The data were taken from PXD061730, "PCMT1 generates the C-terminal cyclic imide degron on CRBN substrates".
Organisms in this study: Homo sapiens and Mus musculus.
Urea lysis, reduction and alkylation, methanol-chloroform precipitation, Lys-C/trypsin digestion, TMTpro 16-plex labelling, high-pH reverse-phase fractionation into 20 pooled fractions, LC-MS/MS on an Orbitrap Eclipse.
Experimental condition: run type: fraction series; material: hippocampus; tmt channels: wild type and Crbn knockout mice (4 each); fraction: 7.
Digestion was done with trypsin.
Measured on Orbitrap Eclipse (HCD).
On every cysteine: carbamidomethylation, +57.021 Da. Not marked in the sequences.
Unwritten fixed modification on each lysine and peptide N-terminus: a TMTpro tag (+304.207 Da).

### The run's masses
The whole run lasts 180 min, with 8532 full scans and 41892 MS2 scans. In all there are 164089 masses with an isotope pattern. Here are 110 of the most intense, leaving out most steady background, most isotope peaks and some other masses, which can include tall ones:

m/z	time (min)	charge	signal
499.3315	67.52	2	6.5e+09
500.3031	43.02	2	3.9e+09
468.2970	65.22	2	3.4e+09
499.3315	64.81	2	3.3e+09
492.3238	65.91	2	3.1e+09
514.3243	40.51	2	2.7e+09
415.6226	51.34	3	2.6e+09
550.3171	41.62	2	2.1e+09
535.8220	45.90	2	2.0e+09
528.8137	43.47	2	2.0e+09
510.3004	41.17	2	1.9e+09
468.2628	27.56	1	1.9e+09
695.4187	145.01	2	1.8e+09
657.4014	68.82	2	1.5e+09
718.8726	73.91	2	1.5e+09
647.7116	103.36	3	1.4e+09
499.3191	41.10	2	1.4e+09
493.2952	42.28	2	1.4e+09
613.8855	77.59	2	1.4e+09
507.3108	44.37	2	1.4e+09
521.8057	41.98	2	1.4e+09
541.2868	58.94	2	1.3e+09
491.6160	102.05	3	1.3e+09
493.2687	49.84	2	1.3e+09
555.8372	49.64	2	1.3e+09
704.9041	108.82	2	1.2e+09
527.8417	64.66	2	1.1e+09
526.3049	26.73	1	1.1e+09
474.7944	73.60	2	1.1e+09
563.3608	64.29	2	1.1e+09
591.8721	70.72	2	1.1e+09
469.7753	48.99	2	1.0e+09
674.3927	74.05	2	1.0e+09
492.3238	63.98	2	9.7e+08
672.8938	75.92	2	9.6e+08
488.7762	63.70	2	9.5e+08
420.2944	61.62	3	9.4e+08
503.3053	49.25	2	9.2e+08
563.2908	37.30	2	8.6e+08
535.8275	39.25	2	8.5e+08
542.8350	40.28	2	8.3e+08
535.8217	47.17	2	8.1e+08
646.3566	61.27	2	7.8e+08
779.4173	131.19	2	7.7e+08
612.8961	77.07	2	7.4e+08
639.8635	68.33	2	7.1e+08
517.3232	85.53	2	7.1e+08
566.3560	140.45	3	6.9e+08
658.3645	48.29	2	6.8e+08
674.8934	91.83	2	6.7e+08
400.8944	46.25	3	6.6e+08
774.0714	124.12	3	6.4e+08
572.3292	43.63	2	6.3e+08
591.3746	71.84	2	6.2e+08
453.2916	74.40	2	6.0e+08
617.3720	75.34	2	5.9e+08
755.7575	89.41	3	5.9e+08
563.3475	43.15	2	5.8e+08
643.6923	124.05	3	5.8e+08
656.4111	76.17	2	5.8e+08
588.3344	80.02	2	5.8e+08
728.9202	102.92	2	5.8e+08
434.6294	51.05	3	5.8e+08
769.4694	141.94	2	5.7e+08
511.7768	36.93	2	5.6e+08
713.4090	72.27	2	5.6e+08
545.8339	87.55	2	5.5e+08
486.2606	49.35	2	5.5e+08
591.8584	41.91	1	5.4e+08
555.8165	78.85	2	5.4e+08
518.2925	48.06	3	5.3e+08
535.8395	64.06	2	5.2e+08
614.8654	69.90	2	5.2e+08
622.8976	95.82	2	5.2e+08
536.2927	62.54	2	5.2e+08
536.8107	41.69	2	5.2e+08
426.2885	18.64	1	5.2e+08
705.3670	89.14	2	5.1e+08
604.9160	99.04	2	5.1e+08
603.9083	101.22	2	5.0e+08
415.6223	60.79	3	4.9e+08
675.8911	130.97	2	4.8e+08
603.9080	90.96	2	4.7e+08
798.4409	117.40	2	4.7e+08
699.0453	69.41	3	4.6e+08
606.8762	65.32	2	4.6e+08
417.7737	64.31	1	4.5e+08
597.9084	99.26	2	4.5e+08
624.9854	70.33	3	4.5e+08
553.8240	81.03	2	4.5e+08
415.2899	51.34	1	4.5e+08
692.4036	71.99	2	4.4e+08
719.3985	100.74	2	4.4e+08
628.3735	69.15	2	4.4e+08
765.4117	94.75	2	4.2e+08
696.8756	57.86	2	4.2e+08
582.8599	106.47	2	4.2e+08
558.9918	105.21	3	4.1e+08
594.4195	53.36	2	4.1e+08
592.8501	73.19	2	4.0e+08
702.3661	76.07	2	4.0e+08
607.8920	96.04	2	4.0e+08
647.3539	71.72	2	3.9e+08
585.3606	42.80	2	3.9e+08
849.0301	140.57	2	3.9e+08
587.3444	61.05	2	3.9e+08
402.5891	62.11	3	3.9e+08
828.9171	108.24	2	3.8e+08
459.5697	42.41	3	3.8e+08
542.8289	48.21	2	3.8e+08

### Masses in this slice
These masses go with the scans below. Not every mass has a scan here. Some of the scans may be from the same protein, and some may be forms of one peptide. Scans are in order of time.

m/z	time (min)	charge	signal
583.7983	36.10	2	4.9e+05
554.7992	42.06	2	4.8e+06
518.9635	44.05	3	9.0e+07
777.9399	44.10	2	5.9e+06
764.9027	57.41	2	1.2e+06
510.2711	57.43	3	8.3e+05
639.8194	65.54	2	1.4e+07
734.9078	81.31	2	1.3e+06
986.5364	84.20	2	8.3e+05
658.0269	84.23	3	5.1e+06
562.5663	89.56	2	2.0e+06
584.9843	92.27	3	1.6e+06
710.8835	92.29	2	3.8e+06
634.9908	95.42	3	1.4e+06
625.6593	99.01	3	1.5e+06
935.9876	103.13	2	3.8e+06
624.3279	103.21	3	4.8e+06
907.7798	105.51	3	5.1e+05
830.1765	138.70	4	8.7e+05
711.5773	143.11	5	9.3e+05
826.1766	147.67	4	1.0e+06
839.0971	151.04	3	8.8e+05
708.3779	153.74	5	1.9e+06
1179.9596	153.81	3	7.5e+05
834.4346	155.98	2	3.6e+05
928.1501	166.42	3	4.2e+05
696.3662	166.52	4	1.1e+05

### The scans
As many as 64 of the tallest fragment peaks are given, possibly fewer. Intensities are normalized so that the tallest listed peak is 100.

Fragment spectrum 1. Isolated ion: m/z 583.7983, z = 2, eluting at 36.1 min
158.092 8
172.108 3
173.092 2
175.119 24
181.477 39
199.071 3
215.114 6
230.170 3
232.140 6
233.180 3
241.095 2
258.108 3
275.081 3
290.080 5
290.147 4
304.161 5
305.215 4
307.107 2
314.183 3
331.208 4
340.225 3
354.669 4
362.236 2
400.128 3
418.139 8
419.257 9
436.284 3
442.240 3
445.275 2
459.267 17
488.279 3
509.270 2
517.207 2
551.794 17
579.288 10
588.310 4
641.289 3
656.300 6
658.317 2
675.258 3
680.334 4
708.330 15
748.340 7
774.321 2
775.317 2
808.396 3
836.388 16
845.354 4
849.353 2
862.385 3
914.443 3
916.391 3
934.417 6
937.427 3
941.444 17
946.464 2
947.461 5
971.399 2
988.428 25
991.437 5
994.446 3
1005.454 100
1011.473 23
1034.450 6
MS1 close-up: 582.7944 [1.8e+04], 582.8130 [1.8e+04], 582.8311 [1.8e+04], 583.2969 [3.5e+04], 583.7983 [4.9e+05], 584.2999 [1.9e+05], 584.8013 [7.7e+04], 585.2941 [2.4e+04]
Putative IDs:
1. NCEQVGR	confident, 99%
Protein: Peregrin (Brpf1, B2RRD7)
Annotation: 158.092 (y1-NH3+); 175.119 (y1+); 215.114 (y2-NH3+); 232.140 (y2+); 305.215 (whole tag); 314.183 (y3-NH3+); 331.208 (y3+); 400.128 (internal CEQ-H2O); 418.139 (internal CEQ); 419.257 (b1+); 442.240 (y4-NH3+); 459.267 (y4+); 517.207 (internal CEQV); 579.288 (b2+); 588.310 (y5+); 680.334 (a3+); 708.330 (b3+); 748.340 (y6+); 808.396 (a4+); 836.388 (b4+)

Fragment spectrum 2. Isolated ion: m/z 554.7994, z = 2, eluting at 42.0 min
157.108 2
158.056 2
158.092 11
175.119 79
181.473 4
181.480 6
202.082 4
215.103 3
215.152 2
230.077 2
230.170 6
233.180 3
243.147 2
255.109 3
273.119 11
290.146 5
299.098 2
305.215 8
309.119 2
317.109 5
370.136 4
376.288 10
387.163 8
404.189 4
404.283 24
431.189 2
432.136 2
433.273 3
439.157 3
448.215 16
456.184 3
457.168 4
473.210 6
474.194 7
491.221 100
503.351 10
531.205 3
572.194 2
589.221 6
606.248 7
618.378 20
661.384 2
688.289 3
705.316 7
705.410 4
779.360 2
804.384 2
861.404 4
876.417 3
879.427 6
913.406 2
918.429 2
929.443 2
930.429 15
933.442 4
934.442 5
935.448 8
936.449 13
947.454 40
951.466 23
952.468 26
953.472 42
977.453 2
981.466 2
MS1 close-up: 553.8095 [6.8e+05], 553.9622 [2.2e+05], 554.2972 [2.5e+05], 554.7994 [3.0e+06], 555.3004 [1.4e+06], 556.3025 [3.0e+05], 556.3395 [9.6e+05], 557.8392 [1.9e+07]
Putative IDs:
1. VVDSNDR	confident, 99%
Protein: ADP-ribosylation factor 4 (Arf4, P61750) (or a close relative)
Annotation: 157.108 (y1-H2O+); 158.092 (y1-NH3+); 175.119 (y1+); 202.082 (internal SN); 215.103 (internal VD); 230.077 (internal ND); 273.119 (y2-NH3+); 290.146 (y2+); 299.098 (internal DSN-H2O); 305.215 (whole tag); 317.109 (internal DSN); 376.288 (a1+); 387.163 (y3-NH3+); 404.189 (y3+); 404.283 (b1+); 432.136 (internal DSND); 473.210 (y4-H2O+); 474.194 (y4-NH3+); 491.221 (y4+); 503.351 (b2+); 589.221 (y5-NH3+); 606.248 (y5+); 618.378 (b3+); 688.289 (y6-NH3+); 705.316 (y6+); 705.410 (b4+)

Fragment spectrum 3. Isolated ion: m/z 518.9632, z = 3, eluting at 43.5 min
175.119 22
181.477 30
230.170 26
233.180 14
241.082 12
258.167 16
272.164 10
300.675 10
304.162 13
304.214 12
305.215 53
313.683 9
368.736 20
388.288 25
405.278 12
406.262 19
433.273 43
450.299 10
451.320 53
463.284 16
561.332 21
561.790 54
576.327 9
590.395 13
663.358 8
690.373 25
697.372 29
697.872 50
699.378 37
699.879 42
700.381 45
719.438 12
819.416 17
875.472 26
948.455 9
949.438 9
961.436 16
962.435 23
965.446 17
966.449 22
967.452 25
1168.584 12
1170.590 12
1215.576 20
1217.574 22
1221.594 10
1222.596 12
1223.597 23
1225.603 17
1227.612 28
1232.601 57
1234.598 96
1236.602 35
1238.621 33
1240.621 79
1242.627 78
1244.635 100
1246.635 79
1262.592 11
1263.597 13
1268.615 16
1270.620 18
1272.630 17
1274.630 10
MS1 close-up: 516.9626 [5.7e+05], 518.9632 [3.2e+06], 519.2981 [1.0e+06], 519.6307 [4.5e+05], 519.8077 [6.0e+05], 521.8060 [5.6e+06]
Putative IDs:
1. QQEEERK	fairly confident, 90%
Protein: Complexin-2 (Cplx2, P84086) (or a close relative)
Annotation: 304.214 (y2++); 305.215 (whole tag); 368.736 (y3++); 405.278 (a1+); 433.273 (b1+); 451.320 (y1+); 561.332 (b2+); 590.395 (y2-NH3+); 690.373 (b3+); 719.438 (y3-NH3+); 819.416 (b4+); 948.455 (b5+)

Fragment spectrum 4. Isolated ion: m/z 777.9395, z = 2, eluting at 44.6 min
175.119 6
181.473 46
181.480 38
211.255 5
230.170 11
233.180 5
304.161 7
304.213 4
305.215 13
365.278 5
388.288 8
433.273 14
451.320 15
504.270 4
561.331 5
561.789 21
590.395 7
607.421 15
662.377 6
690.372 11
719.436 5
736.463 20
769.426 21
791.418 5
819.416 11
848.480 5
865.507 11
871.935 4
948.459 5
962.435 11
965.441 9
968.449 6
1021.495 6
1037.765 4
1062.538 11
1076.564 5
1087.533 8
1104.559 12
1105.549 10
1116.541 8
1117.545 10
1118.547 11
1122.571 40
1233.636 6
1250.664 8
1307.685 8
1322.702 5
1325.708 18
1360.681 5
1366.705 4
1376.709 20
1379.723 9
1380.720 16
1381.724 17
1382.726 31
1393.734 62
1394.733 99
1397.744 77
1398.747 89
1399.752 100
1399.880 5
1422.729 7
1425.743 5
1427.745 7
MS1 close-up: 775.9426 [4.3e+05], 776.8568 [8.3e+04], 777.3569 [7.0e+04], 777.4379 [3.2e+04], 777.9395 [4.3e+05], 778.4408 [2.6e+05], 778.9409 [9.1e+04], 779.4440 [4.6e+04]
Same neutral mass as scan 3, in a different charge state. Recurring here: that scan's b1+, b2+, b3+, b4+, b5+ and y1+.
Putative IDs:
1. QQEEERK	confident, 99%
Protein: Complexin-2 (Cplx2, P84086) (or a close relative)
Annotation: 305.215 (whole tag); 433.273 (b1+); 451.320 (y1+); 561.331 (b2+); 590.395 (y2-NH3+); 607.421 (y2+); 662.377 (a3+); 690.372 (b3+); 719.436 (y3-NH3+); 736.463 (y3+); 769.426 (prec-NH3++); 791.418 (a4+); 819.416 (b4+); 848.480 (y4-NH3+); 865.507 (y4+); 948.459 (b5+); 1076.564 (a6+); 1087.533 (b6-NH3+); 1104.559 (b6+)

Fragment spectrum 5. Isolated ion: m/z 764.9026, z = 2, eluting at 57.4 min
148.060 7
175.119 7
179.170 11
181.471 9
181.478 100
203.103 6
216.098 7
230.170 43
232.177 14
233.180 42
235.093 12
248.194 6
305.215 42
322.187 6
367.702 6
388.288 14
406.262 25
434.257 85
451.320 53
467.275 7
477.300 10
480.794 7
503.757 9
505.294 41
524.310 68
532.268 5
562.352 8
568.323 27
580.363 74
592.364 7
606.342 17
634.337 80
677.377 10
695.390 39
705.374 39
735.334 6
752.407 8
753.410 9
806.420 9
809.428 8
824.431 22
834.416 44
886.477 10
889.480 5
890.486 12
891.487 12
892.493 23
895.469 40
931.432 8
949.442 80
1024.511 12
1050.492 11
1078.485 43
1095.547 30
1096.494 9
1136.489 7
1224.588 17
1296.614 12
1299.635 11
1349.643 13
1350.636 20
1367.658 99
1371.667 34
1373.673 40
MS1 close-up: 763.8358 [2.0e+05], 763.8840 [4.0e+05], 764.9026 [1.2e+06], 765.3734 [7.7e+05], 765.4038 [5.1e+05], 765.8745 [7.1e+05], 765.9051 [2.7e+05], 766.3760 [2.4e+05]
Putative IDs:
1. EAEAEDEK	confident, 99%
Protein: RUN and FYVE domain-containing protein 2 (Rufy2, Q8R4C2)
Annotation: 305.215 (whole tag); 406.262 (a1+); 434.257 (b1+); 451.320 (y1+); 477.300 (a2+); 503.757 (y6-H2O++); 505.294 (b2+); 562.352 (y2-H2O+); 580.363 (y2+); 606.342 (a3+); 634.337 (b3+); 677.377 (y3-H2O+); 695.390 (y3+); 705.374 (b4+); 806.420 (y4-H2O+); 824.431 (y4+); 834.416 (b5+); 895.469 (y5+); 931.432 (b6-H2O+); 949.442 (b6+); 1024.511 (y6+); 1050.492 (a7+); 1078.485 (b7+); 1095.547 (y7+)

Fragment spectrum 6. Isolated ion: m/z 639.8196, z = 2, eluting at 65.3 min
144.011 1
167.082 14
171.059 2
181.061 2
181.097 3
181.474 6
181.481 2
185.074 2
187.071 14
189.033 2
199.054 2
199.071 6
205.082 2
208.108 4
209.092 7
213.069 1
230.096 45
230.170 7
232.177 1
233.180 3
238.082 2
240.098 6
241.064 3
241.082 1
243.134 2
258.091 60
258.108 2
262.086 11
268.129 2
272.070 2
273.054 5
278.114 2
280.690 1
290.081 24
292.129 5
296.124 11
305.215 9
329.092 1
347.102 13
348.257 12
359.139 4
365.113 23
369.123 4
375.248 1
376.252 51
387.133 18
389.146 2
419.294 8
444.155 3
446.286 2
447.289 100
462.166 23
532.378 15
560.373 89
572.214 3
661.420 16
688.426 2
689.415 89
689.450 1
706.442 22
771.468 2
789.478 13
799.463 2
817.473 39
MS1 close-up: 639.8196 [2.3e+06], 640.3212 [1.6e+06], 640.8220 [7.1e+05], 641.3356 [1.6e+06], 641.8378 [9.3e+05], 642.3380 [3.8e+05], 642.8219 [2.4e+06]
Putative IDs:
1. AALEQPCEG	confident, 99%
Protein: Complexin-2 (Cplx2, P84086)
Annotation: 187.071 (y2-H2O+); 205.082 (y2+); 230.096 (internal PC-CO); 240.098 (internal EQ-H2O); 243.134 (internal LE); 258.091 (internal PC); 258.108 (internal EQ); 262.086 (internal CE-CO); 272.070 (internal CE-H2O); 290.081 (internal CE); 305.215 (whole tag); 347.102 (y3-H2O+); 348.257 (a1+); 365.113 (y3+); 369.123 (internal PCE-H2O); 376.252 (b1+); 387.133 (internal PCE); 419.294 (a2+); 444.155 (y4-H2O+); 447.289 (b2+); 462.166 (y4+); 532.378 (a3+); 560.373 (b3+); 572.214 (y5-H2O+); 661.420 (a4+); 689.415 (b4+); 789.478 (a5+); 799.463 (b5-H2O+); 817.473 (b5+)

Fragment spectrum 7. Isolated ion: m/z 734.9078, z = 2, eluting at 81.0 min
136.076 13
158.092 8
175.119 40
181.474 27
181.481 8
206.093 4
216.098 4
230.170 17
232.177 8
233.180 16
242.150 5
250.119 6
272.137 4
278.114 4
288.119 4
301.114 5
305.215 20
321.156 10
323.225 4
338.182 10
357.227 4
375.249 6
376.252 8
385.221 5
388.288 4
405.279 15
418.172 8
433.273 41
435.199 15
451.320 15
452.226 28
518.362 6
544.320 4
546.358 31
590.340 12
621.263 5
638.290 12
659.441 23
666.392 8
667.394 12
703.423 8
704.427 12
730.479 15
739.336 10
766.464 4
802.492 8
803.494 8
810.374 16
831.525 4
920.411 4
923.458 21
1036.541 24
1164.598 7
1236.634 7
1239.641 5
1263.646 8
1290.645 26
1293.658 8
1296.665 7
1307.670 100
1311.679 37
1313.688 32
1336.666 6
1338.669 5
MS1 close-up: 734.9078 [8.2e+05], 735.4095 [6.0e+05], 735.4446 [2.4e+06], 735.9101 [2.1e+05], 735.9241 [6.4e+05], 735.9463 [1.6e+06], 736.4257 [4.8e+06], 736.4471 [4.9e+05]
Putative IDs:
1. QILATGENYR	confident, 99%
Protein: Baculoviral IAP repeat-containing protein 2 (Birc2, Q62210) (or a close relative)
Annotation: 136.076 (imm(Y)); 158.092 (y1-NH3+); 175.119 (y1+); 250.119 (internal NY-CO); 278.114 (internal NY); 288.119 (internal TGE); 301.114 (internal GEN); 305.215 (whole tag); 321.156 (y2-NH3+); 338.182 (y2+); 405.279 (a1+); 433.273 (b1+); 435.199 (y3-NH3+); 452.226 (y3+); 518.362 (a2+); 546.358 (b2+); 621.263 (y5-NH3+); 638.290 (y5+); 659.441 (b3+); 730.479 (b4+); 739.336 (y6+); 810.374 (y7+); 831.525 (b5+); 923.458 (y8+); 1036.541 (y9+)

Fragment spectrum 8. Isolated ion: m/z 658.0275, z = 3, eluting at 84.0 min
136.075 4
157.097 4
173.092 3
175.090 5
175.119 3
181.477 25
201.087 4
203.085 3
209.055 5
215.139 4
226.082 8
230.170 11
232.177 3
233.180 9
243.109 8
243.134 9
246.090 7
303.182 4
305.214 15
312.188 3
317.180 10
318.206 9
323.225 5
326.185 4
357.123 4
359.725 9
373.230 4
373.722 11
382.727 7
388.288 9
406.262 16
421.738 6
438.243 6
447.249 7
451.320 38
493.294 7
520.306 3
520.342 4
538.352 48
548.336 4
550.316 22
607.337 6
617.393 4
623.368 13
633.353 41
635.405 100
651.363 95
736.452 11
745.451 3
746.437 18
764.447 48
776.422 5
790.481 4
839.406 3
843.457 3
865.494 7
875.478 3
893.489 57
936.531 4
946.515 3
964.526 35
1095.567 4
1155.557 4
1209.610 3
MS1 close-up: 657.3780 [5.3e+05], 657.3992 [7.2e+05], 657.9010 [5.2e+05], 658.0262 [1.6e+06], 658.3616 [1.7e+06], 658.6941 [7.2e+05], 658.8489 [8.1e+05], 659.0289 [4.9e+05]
Putative IDs:
1. TSGTLEAMNQPSK	confident, 99%
Protein: Arf-GAP with SH3 domain, ANK repeat and PH domain-containing protein 2 (Asap2, Q7SIG6)
Annotation: 173.092 (internal EA-CO); 175.090 (internal AM-CO); 201.087 (internal EA); 203.085 (internal AM); 215.139 (internal TL); 243.109 (internal NQ); 243.134 (internal LE); 246.090 (internal MN); 305.214 (whole tag); 318.206 (y3++); 373.230 (y4-H2O++); 373.722 (y4-NH3++); 406.262 (b1+); 451.320 (y1+); 493.294 (b2+); 520.342 (y2-H2O+); 538.352 (y2+); 550.316 (b3+); 617.393 (y3-H2O+); 623.368 (a4+); 633.353 (b4-H2O+); 635.405 (y3+); 651.363 (b4+); 736.452 (a5+); 745.451 (y4-H2O+); 746.437 (b5-H2O+); 764.447 (b5+); 865.494 (a6+); 875.478 (b6-H2O+); 893.489 (b6+); 936.531 (a7+); 946.515 (b7-H2O+); 964.526 (b7+); 1095.567 (b8+); 1209.610 (b9+)

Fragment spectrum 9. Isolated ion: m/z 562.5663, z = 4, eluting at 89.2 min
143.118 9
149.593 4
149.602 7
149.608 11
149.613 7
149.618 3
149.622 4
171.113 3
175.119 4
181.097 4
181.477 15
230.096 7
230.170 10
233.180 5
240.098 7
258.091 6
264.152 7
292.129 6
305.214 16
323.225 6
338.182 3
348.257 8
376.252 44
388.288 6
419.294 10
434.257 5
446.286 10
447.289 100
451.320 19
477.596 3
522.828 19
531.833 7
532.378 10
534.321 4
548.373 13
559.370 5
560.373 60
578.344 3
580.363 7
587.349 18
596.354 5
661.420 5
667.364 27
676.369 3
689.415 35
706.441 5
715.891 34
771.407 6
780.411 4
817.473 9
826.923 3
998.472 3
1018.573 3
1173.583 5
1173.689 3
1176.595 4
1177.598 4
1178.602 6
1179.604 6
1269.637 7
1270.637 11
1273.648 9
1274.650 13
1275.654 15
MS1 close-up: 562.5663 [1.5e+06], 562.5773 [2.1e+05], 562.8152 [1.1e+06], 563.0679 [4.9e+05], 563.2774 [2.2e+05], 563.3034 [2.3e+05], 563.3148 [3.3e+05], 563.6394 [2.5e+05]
Putative IDs: none found

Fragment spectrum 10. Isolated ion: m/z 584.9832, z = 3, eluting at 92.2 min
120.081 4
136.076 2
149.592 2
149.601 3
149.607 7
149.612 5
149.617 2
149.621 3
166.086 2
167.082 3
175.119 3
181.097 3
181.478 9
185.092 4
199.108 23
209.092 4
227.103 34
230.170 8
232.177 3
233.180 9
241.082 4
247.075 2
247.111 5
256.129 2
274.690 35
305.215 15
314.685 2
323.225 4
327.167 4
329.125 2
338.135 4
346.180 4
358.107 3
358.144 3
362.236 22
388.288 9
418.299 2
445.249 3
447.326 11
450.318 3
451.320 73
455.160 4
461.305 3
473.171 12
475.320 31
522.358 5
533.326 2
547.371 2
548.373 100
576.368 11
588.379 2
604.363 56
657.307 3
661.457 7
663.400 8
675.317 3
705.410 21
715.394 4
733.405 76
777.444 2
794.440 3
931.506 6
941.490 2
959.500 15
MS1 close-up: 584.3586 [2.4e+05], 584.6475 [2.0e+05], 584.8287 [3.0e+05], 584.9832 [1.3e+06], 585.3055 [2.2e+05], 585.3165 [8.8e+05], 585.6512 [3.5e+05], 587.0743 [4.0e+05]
Putative IDs:
1. GLEEPEMDPK	confident, 99%
Protein: Heterogeneous nuclear ribonucleoprotein U-like protein 2 (Hnrnpul2, Q00PI9)
Annotation: 199.108 (internal EP-CO); 209.092 (internal EP-H2O); 227.103 (internal EP); 247.075 (internal MD); 274.690 (y2++); 305.215 (whole tag); 358.144 (internal PEM); 362.236 (b1+); 447.326 (a2+); 451.320 (y1+); 473.171 (internal PEMD); 475.320 (b2+); 548.373 (y2+); 576.368 (a3+); 604.363 (b3+); 663.400 (y3+); 705.410 (a4+); 715.394 (b4-H2O+); 733.405 (b4+); 794.440 (y4+); 931.506 (a6+); 941.490 (b6-H2O+); 959.500 (b6+)

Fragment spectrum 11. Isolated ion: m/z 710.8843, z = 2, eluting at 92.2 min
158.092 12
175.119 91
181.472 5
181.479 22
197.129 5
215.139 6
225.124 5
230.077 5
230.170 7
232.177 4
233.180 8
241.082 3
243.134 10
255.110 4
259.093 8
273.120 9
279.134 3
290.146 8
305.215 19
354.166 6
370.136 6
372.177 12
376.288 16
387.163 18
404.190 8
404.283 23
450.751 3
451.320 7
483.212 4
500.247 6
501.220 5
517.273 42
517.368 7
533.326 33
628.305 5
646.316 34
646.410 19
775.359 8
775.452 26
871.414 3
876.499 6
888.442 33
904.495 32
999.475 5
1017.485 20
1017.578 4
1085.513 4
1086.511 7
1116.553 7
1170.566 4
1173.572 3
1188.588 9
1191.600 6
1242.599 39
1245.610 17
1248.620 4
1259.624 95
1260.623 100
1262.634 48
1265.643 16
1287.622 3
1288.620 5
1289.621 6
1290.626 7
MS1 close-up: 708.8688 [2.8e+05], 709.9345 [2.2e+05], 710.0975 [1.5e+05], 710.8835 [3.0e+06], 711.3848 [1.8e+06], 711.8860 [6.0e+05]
Putative IDs:
1. VELQ(+0.98)ELNDR	confident, 99%
Protein: Vimentin (Vim, P20152) (or a close relative)
Annotation: 158.092 (y1-NH3+); 175.119 (y1+); 215.139 (internal EL-CO); 225.124 (internal EL-H2O); 230.077 (internal ND); 241.082 (internal Q(+0.98)E-H2O); 243.134 (internal EL); 259.093 (internal Q(+0.98)E); 273.120 (y2-NH3+); 290.146 (y2+); 305.215 (whole tag); 354.166 (internal ELQ(+0.98)-H2O); 372.177 (internal ELQ(+0.98)); 376.288 (a1+); 387.163 (y3-NH3+); 404.190 (y3+); 404.283 (b1+); 500.247 (y4-NH3+); 501.220 (internal ELQ(+0.98)E); 517.273 (y4+); 533.326 (b2+); 628.305 (y5-H2O+); 646.316 (y5+); 646.410 (b3+); 775.359 (y6+); 775.452 (b4+); 871.414 (y7-NH3+); 876.499 (a5+); 888.442 (y7+); 904.495 (b5+); 999.475 (y8-H2O+); 1017.485 (y8+); 1017.578 (b6+)

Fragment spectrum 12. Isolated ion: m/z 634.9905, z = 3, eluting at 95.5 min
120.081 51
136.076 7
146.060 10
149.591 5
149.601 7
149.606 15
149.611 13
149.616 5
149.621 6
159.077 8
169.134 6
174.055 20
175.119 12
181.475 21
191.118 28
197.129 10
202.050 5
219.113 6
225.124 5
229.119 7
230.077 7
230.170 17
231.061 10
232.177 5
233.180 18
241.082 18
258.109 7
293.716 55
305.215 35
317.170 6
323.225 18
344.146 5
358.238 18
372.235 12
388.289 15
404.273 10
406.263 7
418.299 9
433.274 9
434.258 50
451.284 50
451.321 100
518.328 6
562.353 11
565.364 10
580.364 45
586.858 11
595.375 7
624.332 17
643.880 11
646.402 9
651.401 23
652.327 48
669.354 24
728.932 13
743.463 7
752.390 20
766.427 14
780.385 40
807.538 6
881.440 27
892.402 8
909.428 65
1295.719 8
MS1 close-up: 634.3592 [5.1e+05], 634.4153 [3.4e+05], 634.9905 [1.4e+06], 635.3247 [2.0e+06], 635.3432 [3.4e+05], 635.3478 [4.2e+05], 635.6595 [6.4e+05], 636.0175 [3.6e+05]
Putative IDs:
1. EW(+31.99)QELDDAEK	fairly confident, 90%
Protein: 26S proteasome non-ATPase regulatory subunit 2 (Psmd2, Q8VDM4)
Annotation: 229.119 (internal LD); 231.061 (internal DD); 258.109 (internal QE); 305.215 (whole tag); 344.146 (internal LDD); 406.263 (a1+); 434.258 (b1+); 451.321 (y1+); 562.353 (y2-H2O+); 580.364 (y2+); 624.332 (a2+); 651.401 (y3+); 652.327 (b2+); 752.390 (a3+); 766.427 (y4+); 780.385 (b3+); 881.440 (a4+); 892.402 (b4-NH3+); 909.428 (b4+)

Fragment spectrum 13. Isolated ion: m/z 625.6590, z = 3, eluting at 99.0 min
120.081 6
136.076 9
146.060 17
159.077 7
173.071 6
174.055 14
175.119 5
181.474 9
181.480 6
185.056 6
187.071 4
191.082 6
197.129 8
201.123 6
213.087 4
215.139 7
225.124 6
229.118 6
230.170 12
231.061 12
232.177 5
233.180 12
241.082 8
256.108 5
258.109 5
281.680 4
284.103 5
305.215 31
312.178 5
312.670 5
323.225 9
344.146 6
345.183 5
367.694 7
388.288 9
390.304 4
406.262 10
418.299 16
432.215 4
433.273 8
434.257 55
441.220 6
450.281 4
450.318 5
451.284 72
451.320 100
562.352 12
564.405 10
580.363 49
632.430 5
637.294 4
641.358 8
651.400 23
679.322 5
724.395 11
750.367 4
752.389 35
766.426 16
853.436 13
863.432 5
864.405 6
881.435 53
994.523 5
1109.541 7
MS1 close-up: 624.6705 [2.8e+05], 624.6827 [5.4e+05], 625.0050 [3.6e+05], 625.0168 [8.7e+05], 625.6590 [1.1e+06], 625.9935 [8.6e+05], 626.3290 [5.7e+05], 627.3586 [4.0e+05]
Against scan 12, this peptide measures about 27.99 Da lighter. Shared peaks include scan 12's b1+, y1+, y2+, y3+ and y4+. Shifted by that mass: that scan's b3+ to 752.389, b4+ to 881.435.
Putative IDs:
1. EW(+3.99)QELDDAEK	fairly confident, 90%
Protein: 26S proteasome non-ATPase regulatory subunit 2 (Psmd2, Q8VDM4)
Annotation: 159.077 (internal DA-CO); 187.071 (internal DA); 201.123 (internal LD-CO); 229.118 (internal LD); 231.061 (internal DD); 258.109 (internal QE); 281.680 (y2-H2O++); 305.215 (whole tag); 344.146 (internal LDD); 406.262 (a1+); 434.257 (b1+); 451.320 (y1+); 562.352 (y2-H2O+); 580.363 (y2+); 651.400 (y3+); 724.395 (a3+); 752.389 (b3+); 766.426 (y4+); 853.436 (a4+); 864.405 (b4-NH3+); 881.435 (b4+); 994.523 (b5+); 1109.541 (b6+)

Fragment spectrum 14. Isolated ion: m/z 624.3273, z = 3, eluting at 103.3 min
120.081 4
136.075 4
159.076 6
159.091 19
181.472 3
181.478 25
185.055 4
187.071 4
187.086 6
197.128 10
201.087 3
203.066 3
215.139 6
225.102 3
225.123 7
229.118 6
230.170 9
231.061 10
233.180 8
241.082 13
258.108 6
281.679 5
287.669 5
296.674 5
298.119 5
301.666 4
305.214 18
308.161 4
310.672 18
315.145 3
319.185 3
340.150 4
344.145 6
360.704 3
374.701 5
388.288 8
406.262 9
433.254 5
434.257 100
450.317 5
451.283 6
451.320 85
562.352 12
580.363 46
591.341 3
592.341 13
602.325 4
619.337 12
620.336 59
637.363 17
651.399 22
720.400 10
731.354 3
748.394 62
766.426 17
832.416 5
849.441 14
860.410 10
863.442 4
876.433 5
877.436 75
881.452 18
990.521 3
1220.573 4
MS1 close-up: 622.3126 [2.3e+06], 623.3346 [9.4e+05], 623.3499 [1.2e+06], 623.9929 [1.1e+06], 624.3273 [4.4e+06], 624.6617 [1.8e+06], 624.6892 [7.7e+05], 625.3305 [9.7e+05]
Against scan 13, the neutral mass is about 4.00 Da lighter. Shared peaks include scan 13's b1+, y1+, y2+, y3+ and y4+. Moved by the same mass: that scan's b3+ to 748.394, b4+ to 877.436, b5+ to 990.521.
Putative IDs:
1. EWQELDDAEK	confident, 99%
Protein: 26S proteasome non-ATPase regulatory subunit 2 (Psmd2, Q8VDM4)
Annotation: 159.076 (internal DA-CO); 159.091 (imm(W)); 187.071 (internal DA); 201.087 (internal AE); 203.066 (internal DD-CO); 229.118 (internal LD); 231.061 (internal DD); 258.108 (internal QE); 281.679 (y2-H2O++); 305.214 (whole tag); 315.145 (internal WQ); 344.145 (internal LDD); 406.262 (a1+); 434.257 (b1+); 451.320 (y1+); 562.352 (y2-H2O+); 580.363 (y2+); 592.341 (a2+); 602.325 (b2-H2O+); 620.336 (b2+); 651.399 (y3+); 720.400 (a3+); 748.394 (b3+); 766.426 (y4+); 849.441 (a4+); 860.410 (b4-NH3+); 863.442 (y5-H2O+); 877.436 (b4+); 881.452 (y5+); 990.521 (b5+); 1220.573 (b7+)

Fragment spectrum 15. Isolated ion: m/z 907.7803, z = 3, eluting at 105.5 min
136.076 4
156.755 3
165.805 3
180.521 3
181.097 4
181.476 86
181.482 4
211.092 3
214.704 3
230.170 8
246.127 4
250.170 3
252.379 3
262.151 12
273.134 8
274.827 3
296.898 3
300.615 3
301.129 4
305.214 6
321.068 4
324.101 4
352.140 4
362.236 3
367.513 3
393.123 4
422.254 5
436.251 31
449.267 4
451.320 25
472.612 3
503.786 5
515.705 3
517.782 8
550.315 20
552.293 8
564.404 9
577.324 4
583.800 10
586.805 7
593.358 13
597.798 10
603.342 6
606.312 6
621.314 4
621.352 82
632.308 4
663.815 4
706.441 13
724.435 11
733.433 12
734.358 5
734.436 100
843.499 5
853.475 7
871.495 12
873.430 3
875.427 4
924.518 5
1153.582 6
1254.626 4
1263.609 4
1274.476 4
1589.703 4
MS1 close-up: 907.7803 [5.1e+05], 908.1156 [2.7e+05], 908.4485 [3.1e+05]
Putative IDs:
1. GSTALHYCCLTDNAECLK	confident, 99%
Protein: Arf-GAP with SH3 domain, ANK repeat and PH domain-containing protein 2 (Asap2, Q7SIG6)
Annotation: 136.076 (imm(Y)); 273.134 (internal HY-CO); 301.129 (internal HY); 305.214 (whole tag); 321.068 (internal CC); 324.101 (internal YC); 362.236 (b1+); 436.251 (b6++); 449.267 (b2+); 451.320 (y1+); 517.782 (b7++); 550.315 (b3+); 564.404 (y2+); 593.358 (a4+); 597.798 (b8++); 603.342 (b4-H2O+); 621.352 (b4+); 706.441 (a5+); 724.435 (y3+); 734.358 (b10++); 734.436 (b5+); 843.499 (a6+); 853.475 (y4+); 871.495 (b6+); 924.518 (y5+); 1153.582 (y7+); 1254.626 (y8+)

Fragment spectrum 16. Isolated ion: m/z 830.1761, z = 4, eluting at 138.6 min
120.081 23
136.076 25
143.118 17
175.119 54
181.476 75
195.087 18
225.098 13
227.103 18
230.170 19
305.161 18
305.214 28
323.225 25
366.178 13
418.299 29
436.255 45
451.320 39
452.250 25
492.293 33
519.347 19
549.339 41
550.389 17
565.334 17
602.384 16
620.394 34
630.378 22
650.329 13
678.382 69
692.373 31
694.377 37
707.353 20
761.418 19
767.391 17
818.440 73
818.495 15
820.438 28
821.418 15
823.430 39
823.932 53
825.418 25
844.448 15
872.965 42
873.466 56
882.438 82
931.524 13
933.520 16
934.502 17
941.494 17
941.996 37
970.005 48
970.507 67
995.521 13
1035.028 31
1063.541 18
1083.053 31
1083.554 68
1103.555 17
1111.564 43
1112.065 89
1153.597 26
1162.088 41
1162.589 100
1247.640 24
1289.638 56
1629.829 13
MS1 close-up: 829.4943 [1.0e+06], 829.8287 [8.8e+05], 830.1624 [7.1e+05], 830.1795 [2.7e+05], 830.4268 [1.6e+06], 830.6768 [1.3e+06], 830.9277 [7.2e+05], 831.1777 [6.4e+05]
Putative IDs:
1. MLEM(+15.99)GITGPEGHVLSRPEELEAEAVFR	leaning, 75%
2. M(+15.99)LEMGITGPEGHVLSRPEELEAEAVFR	doubtful, 20%
The peaks do not settle the modification site.
Protein: Dihydropyrimidinase-related protein 3 (Dpysl3, Q62188)
Annotation, taking the likeliest candidate: 120.081 (imm(F)); 175.119 (y1+); 305.161 (y2-NH3+); 305.214 (whole tag); 436.255 (b1+); 492.293 (y4+); 549.339 (b2+); 678.382 (b3+); 692.373 (y6+); 761.418 (b4-CH4SO+); 818.440 (b5-CH4SO+); 821.418 (y7+); 823.430 (y14++); 823.932 (y14++ iso1); 825.418 (b4+); 872.965 (y15++); 873.466 (y15++ iso1); 882.438 (b5+); 931.524 (b6-CH4SO+); 934.502 (y8+); 941.494 (y16++); 941.996 (y16++ iso1); 970.005 (y17++); 970.507 (y17++ iso1); 995.521 (b6+); 1063.541 (y9+); 1083.053 (y19++); 1083.554 (y19++ iso1); 1111.564 (y20++); 1112.065 (y20++ iso1); 1153.597 (b8+); 1162.088 (y21++); 1162.589 (y21++ iso1); 1289.638 (y11+)

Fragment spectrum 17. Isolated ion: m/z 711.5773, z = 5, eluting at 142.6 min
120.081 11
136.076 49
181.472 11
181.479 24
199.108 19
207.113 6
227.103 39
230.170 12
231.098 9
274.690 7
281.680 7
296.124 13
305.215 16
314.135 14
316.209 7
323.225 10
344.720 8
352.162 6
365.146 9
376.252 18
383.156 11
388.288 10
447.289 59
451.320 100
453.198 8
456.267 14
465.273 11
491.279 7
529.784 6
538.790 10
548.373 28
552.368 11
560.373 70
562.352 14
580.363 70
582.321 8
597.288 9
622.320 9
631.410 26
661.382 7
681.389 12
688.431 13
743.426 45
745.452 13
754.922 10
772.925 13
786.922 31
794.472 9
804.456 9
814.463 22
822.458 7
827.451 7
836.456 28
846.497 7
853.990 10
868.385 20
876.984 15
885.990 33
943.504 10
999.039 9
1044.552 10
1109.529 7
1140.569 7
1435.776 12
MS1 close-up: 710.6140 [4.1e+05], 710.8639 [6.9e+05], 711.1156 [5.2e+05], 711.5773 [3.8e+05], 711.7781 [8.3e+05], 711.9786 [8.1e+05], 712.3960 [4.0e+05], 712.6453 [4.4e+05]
Putative IDs:
1. AALAGGTTM(+15.99)IIDHVVPEPESSLTEAYEK	confident, 99%
Protein: Dihydropyrimidinase-related protein 3 (Dpysl3, Q62188)
Annotation: 136.076 (imm(Y)); 199.108 (internal PE-CO); 227.103 (internal PE); 231.098 (internal TE); 281.680 (y2-H2O++); 296.124 (internal PES-H2O); 305.215 (whole tag); 314.135 (internal PES); 352.162 (internal DHV); 376.252 (b1+); 447.289 (b2+); 451.320 (y1+); 453.198 (internal PEPE); 560.373 (b3+); 562.352 (y2-H2O+); 580.363 (y2+); 622.320 (y26^5); 631.410 (b4+); 688.431 (b5+); 743.426 (y3+); 745.452 (b6+); 786.922 (b13++); 814.463 (y4+); 827.451 (b14-H2O++); 836.456 (b14++); 846.497 (b7+); 876.984 (b15-H2O++); 885.990 (b15++); 943.504 (y5+); 999.039 (b17++); 1044.552 (y6+); 1435.776 (b12+)

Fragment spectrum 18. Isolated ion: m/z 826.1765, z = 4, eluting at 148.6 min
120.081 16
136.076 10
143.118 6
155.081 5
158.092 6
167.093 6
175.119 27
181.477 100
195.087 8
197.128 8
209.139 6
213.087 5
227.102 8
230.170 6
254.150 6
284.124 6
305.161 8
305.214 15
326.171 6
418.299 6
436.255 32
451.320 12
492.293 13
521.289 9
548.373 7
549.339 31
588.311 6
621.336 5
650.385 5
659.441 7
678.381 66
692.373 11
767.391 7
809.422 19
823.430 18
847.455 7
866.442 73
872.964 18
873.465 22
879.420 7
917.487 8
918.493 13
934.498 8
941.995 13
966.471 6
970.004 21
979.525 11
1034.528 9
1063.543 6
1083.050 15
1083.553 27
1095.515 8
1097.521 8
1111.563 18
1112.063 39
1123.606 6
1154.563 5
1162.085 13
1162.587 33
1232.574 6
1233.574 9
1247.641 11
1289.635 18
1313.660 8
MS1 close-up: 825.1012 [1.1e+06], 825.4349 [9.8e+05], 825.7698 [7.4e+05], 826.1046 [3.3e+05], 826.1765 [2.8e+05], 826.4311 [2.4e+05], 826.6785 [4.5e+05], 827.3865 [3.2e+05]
Putative IDs:
1. MLEMGITGPEGHVLSRPEELEAEAVFR	confident, 99%
Protein: Dihydropyrimidinase-related protein 3 (Dpysl3, Q62188)
Annotation: 120.081 (imm(F)); 155.081 (internal GP); 158.092 (y1-NH3+); 167.093 (internal GH-CO); 175.119 (y1+); 195.087 (internal GH); 227.102 (internal PE); 284.124 (internal GPE); 305.161 (y2-NH3+); 305.214 (whole tag); 436.255 (b1+); 492.293 (y4+); 549.339 (b2+); 621.336 (y5+); 650.385 (a3+); 678.381 (b3+); 692.373 (y6+); 809.422 (b4+); 823.430 (y14++); 866.442 (b5+); 872.964 (y15++); 873.465 (y15++ iso1); 934.498 (y8+); 970.004 (y17++); 979.525 (b6+); 1034.528 (y18++); 1063.543 (y9+); 1083.050 (y19++); 1083.553 (y19++ iso1); 1111.563 (y20++); 1112.063 (y20++ iso1); 1162.085 (y21++); 1162.587 (y21++ iso1); 1289.635 (y11+)

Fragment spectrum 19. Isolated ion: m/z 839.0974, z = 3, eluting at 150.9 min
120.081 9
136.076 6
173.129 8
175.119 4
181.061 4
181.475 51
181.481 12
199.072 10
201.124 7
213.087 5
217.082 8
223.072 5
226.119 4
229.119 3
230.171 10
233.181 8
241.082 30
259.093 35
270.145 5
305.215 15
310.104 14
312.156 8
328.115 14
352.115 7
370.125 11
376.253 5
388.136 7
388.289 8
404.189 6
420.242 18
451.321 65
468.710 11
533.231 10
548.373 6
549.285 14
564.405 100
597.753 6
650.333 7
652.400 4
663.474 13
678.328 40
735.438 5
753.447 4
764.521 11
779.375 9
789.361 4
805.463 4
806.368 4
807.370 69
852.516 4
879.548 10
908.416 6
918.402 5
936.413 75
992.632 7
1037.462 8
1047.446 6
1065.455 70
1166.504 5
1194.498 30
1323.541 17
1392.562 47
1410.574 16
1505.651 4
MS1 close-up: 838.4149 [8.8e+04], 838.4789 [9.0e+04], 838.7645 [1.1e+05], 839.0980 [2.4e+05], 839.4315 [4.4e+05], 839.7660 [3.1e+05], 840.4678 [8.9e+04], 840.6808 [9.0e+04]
Putative IDs:
1. DEEEEEEESILDTVLK	confident, 99%
Protein: Complexin-2 (Cplx2, P84086)
Annotation: 173.129 (internal SI-CO); 199.072 (internal ES-H2O); 201.124 (internal SI); 217.082 (internal ES); 229.119 (internal LD); 241.082 (internal EE-H2O); 259.093 (internal EE); 305.215 (whole tag); 370.125 (internal EEE-H2O); 388.136 (internal EEE); 420.242 (b1+); 451.321 (y1+); 549.285 (b2+); 564.405 (y2+); 650.333 (a3+); 652.400 (y9-H2O++); 663.474 (y3+); 678.328 (b3+); 764.521 (y4+); 779.375 (a4+); 789.361 (b4-H2O+); 807.370 (b4+); 879.548 (y5+); 908.416 (a5+); 918.402 (b5-H2O+); 936.413 (b5+); 992.632 (y6+); 1037.462 (a6+); 1047.446 (b6-H2O+); 1065.455 (b6+); 1166.504 (a7+); 1194.498 (b7+); 1323.541 (b8+); 1392.562 (b9-H2O+); 1410.574 (b9+); 1505.651 (b10-H2O+)

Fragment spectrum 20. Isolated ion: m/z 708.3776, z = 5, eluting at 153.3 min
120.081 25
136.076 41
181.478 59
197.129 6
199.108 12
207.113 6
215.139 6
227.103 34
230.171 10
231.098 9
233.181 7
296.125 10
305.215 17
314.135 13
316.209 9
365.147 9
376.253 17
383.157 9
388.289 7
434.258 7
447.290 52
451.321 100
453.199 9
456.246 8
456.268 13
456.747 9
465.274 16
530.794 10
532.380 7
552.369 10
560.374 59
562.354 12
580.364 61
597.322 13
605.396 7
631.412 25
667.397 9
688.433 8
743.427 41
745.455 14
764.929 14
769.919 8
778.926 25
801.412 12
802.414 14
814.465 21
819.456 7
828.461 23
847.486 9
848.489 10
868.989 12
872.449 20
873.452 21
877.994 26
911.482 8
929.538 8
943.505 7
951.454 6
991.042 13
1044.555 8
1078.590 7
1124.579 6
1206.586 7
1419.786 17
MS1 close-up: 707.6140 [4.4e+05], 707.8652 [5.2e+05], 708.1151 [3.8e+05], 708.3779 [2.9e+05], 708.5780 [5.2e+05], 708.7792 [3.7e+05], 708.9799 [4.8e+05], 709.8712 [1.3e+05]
Against scan 17, this peptide measures about 16.00 Da lighter. Shared peaks include that scan's b5+, b6+, y1+, y2+, y3+, y4+, y5+ and y6+. Shifted by that mass, divided by the ion's charge: that scan's b12+ to 1419.786, b13++ to 778.926, b14++ to 828.461, b15++ to 877.994, b17++ to 991.042.
Putative IDs:
1. AALAGGTTMIIDHVVPEPESSLTEAYEK	confident, 99%
Protein: Dihydropyrimidinase-related protein 3 (Dpysl3, Q62188)
Annotation: 136.076 (imm(Y)); 197.129 (internal VP); 199.108 (internal PE-CO); 215.139 (internal LT); 227.103 (internal PE); 231.098 (internal TE); 296.125 (internal PES-H2O); 305.215 (whole tag); 314.135 (internal PES); 376.253 (b1+); 447.290 (b2+); 451.321 (y1+); 453.199 (internal PEPE); 532.380 (a3+); 560.374 (b3+); 562.354 (y2-H2O+); 580.364 (y2+); 631.412 (b4+); 688.433 (b5+); 743.427 (y3+); 745.455 (b6+); 769.919 (b13-H2O++); 778.926 (b13++); 814.465 (y4+); 819.456 (b14-H2O++); 828.461 (b14++); 868.989 (b15-H2O++); 877.994 (b15++); 929.538 (b8-H2O+); 943.505 (y5+); 991.042 (b17++); 1044.555 (y6+); 1078.590 (b9+); 1419.786 (b12+)

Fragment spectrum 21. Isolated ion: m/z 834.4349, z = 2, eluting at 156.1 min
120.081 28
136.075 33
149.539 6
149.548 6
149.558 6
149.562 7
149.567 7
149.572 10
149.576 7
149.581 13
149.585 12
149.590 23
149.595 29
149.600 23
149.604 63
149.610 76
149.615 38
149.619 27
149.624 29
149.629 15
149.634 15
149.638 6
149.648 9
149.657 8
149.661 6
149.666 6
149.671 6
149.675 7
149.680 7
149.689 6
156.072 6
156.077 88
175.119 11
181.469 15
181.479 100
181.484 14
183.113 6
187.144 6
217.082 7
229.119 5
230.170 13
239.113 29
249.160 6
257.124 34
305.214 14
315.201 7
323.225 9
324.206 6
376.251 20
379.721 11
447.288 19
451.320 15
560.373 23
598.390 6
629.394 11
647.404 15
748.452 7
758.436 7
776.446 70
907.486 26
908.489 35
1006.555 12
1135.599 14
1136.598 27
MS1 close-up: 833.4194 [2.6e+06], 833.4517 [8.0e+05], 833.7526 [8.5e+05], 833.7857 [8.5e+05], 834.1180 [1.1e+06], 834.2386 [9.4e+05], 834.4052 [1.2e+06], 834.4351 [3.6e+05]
Putative IDs:
1. AALSEMVEYITH	confident, 99%
Protein: Serine/threonine-protein phosphatase 2A 56 kDa regulatory subunit gamma isoform (Ppp2r5c, Q60996)
Annotation: 136.075 (imm(Y)); 156.077 (y1+); 239.113 (y2-H2O+); 257.124 (y2+); 305.214 (whole tag); 376.251 (b1+); 447.288 (b2+); 560.373 (b3+); 629.394 (b4-H2O+); 647.404 (b4+); 748.452 (a5+); 758.436 (b5-H2O+); 776.446 (b5+); 907.486 (b6+); 1006.555 (b7+); 1135.599 (b8+)

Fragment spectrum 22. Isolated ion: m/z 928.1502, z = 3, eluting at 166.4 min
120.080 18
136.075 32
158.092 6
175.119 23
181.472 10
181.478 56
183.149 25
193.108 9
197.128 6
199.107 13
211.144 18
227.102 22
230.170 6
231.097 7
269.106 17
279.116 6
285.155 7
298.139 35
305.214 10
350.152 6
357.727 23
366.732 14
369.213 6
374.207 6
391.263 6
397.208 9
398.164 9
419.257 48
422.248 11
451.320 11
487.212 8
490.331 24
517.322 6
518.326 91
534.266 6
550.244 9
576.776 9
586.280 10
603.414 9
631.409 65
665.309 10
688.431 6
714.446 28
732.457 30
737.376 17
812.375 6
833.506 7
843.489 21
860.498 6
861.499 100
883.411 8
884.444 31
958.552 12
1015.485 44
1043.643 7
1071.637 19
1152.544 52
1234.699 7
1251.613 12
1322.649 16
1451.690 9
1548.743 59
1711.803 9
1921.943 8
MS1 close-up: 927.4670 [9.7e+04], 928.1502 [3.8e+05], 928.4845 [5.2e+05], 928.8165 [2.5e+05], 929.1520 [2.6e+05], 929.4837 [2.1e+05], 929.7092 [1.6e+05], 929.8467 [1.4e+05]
Putative IDs:
1. NVITEPIYPEAVHMFAVNMFR	confident, 99%
Protein: Serine/threonine-protein phosphatase 2A 56 kDa regulatory subunit gamma isoform (Ppp2r5c, Q60996)
Annotation: 120.080 (imm(F)); 136.075 (imm(Y)); 158.092 (y1-NH3+); 175.119 (y1+); 183.149 (internal PI-CO); 199.107 (internal EP-CO); 211.144 (internal PI); 227.102 (internal EP); 231.097 (internal TE); 269.106 (internal HM); 279.116 (internal MF); 285.155 (internal AVN); 298.139 (internal PEA); 305.214 (whole tag); 350.152 (internal MFA); 374.207 (internal PIY); 391.263 (a1+); 397.208 (internal PEAV); 419.257 (b1+); 487.212 (internal HMFA); 490.331 (a2+); 518.326 (b2+); 534.266 (internal PEAVH); 550.244 (y4-NH3+); 576.776 (y9++); 603.414 (a3+); 631.409 (b3+); 665.309 (internal PEAVHM); 714.446 (b4-H2O+); 732.457 (b4+); 737.376 (y6+); 833.506 (a5+); 843.489 (b5-H2O+); 861.499 (b5+); 884.444 (y7+); 958.552 (b6+); 1015.485 (y8+); 1043.643 (a7+); 1071.637 (b7+); 1152.544 (y9+); 1234.699 (b8+); 1251.613 (y10+); 1322.649 (y11+); 1451.690 (y12+); 1548.743 (y13+); 1711.803 (y14+); 1921.943 (y16+)

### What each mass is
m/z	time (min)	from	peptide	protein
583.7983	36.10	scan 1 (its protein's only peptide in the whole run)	NCEQVGR	Brpf1 (rests on one peptide)
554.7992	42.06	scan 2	VVDSNDR	Arf4 (or a close relative)
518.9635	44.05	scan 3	QQEEERK	Cplx2 (or a close relative)
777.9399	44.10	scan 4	QQEEERK	Cplx2 (or a close relative)
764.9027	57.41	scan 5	EAEAEDEK	Rufy2
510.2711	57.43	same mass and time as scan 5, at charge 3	EAEAEDEK	Rufy2
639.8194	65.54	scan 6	AALEQPCEG	Cplx2
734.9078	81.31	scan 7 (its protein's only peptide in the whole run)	QILATGENYR	Birc2 (or a close relative) (rests on one peptide)
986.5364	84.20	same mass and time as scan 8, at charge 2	TSGTLEAMNQPSK	Asap2
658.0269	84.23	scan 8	TSGTLEAMNQPSK	Asap2
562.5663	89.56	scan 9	no label	-
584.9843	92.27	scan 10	GLEEPEMDPK	Hnrnpul2
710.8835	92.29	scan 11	VELQ(+0.98)ELNDR	Vim (or a close relative)
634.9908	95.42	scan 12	EW(+31.99)QELDDAEK	Psmd2
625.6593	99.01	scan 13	EW(+3.99)QELDDAEK	Psmd2
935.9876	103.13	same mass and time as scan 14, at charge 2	EWQELDDAEK	Psmd2
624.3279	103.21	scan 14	EWQELDDAEK	Psmd2
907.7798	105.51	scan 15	GSTALHYCCLTDNAECLK	Asap2
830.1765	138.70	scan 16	MLEM(+15.99)GITGPEGHVLSRPEELEAEAVFR (site uncertain)	Dpysl3
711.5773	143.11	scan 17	AALAGGTTM(+15.99)IIDHVVPEPESSLTEAYEK	Dpysl3
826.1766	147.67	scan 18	MLEMGITGPEGHVLSRPEELEAEAVFR	Dpysl3
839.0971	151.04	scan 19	DEEEEEEESILDTVLK	Cplx2
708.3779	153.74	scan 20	AALAGGTTMIIDHVVPEPESSLTEAYEK	Dpysl3
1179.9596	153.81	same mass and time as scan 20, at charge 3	AALAGGTTMIIDHVVPEPESSLTEAYEK	Dpysl3
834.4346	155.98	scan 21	AALSEMVEYITH	Ppp2r5c
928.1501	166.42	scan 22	NVITEPIYPEAVHMFAVNMFR	Ppp2r5c
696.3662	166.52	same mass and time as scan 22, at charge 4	NVITEPIYPEAVHMFAVNMFR	Ppp2r5c

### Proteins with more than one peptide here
- Scans 3, 4, 6 and 19: 3 peptides of Complexin-2 (Cplx2, P84086). These scans cover residues 43-49, 84-92 and 107-122 of its 134 residues. 1 of the peptides could also come from a close relative.
- Scans 8 and 15: 2 peptides of Arf-GAP with SH3 domain, ANK repeat and PH domain-containing protein 2 (Asap2, Q7SIG6). These scans cover residues 624-641 and 811-823 of its 958 residues.
- Scans 16, 17, 18 and 20: 2 peptides of Dihydropyrimidinase-related protein 3 (Dpysl3, Q62188). These scans cover residues 95-122 and 212-238 of its 570 residues.
- Scans 21 and 22: 2 peptides of Serine/threonine-protein phosphatase 2A 56 kDa regulatory subunit gamma isoform (Ppp2r5c, Q60996). These scans cover residues 71-82 and 85-105 of its 524 residues.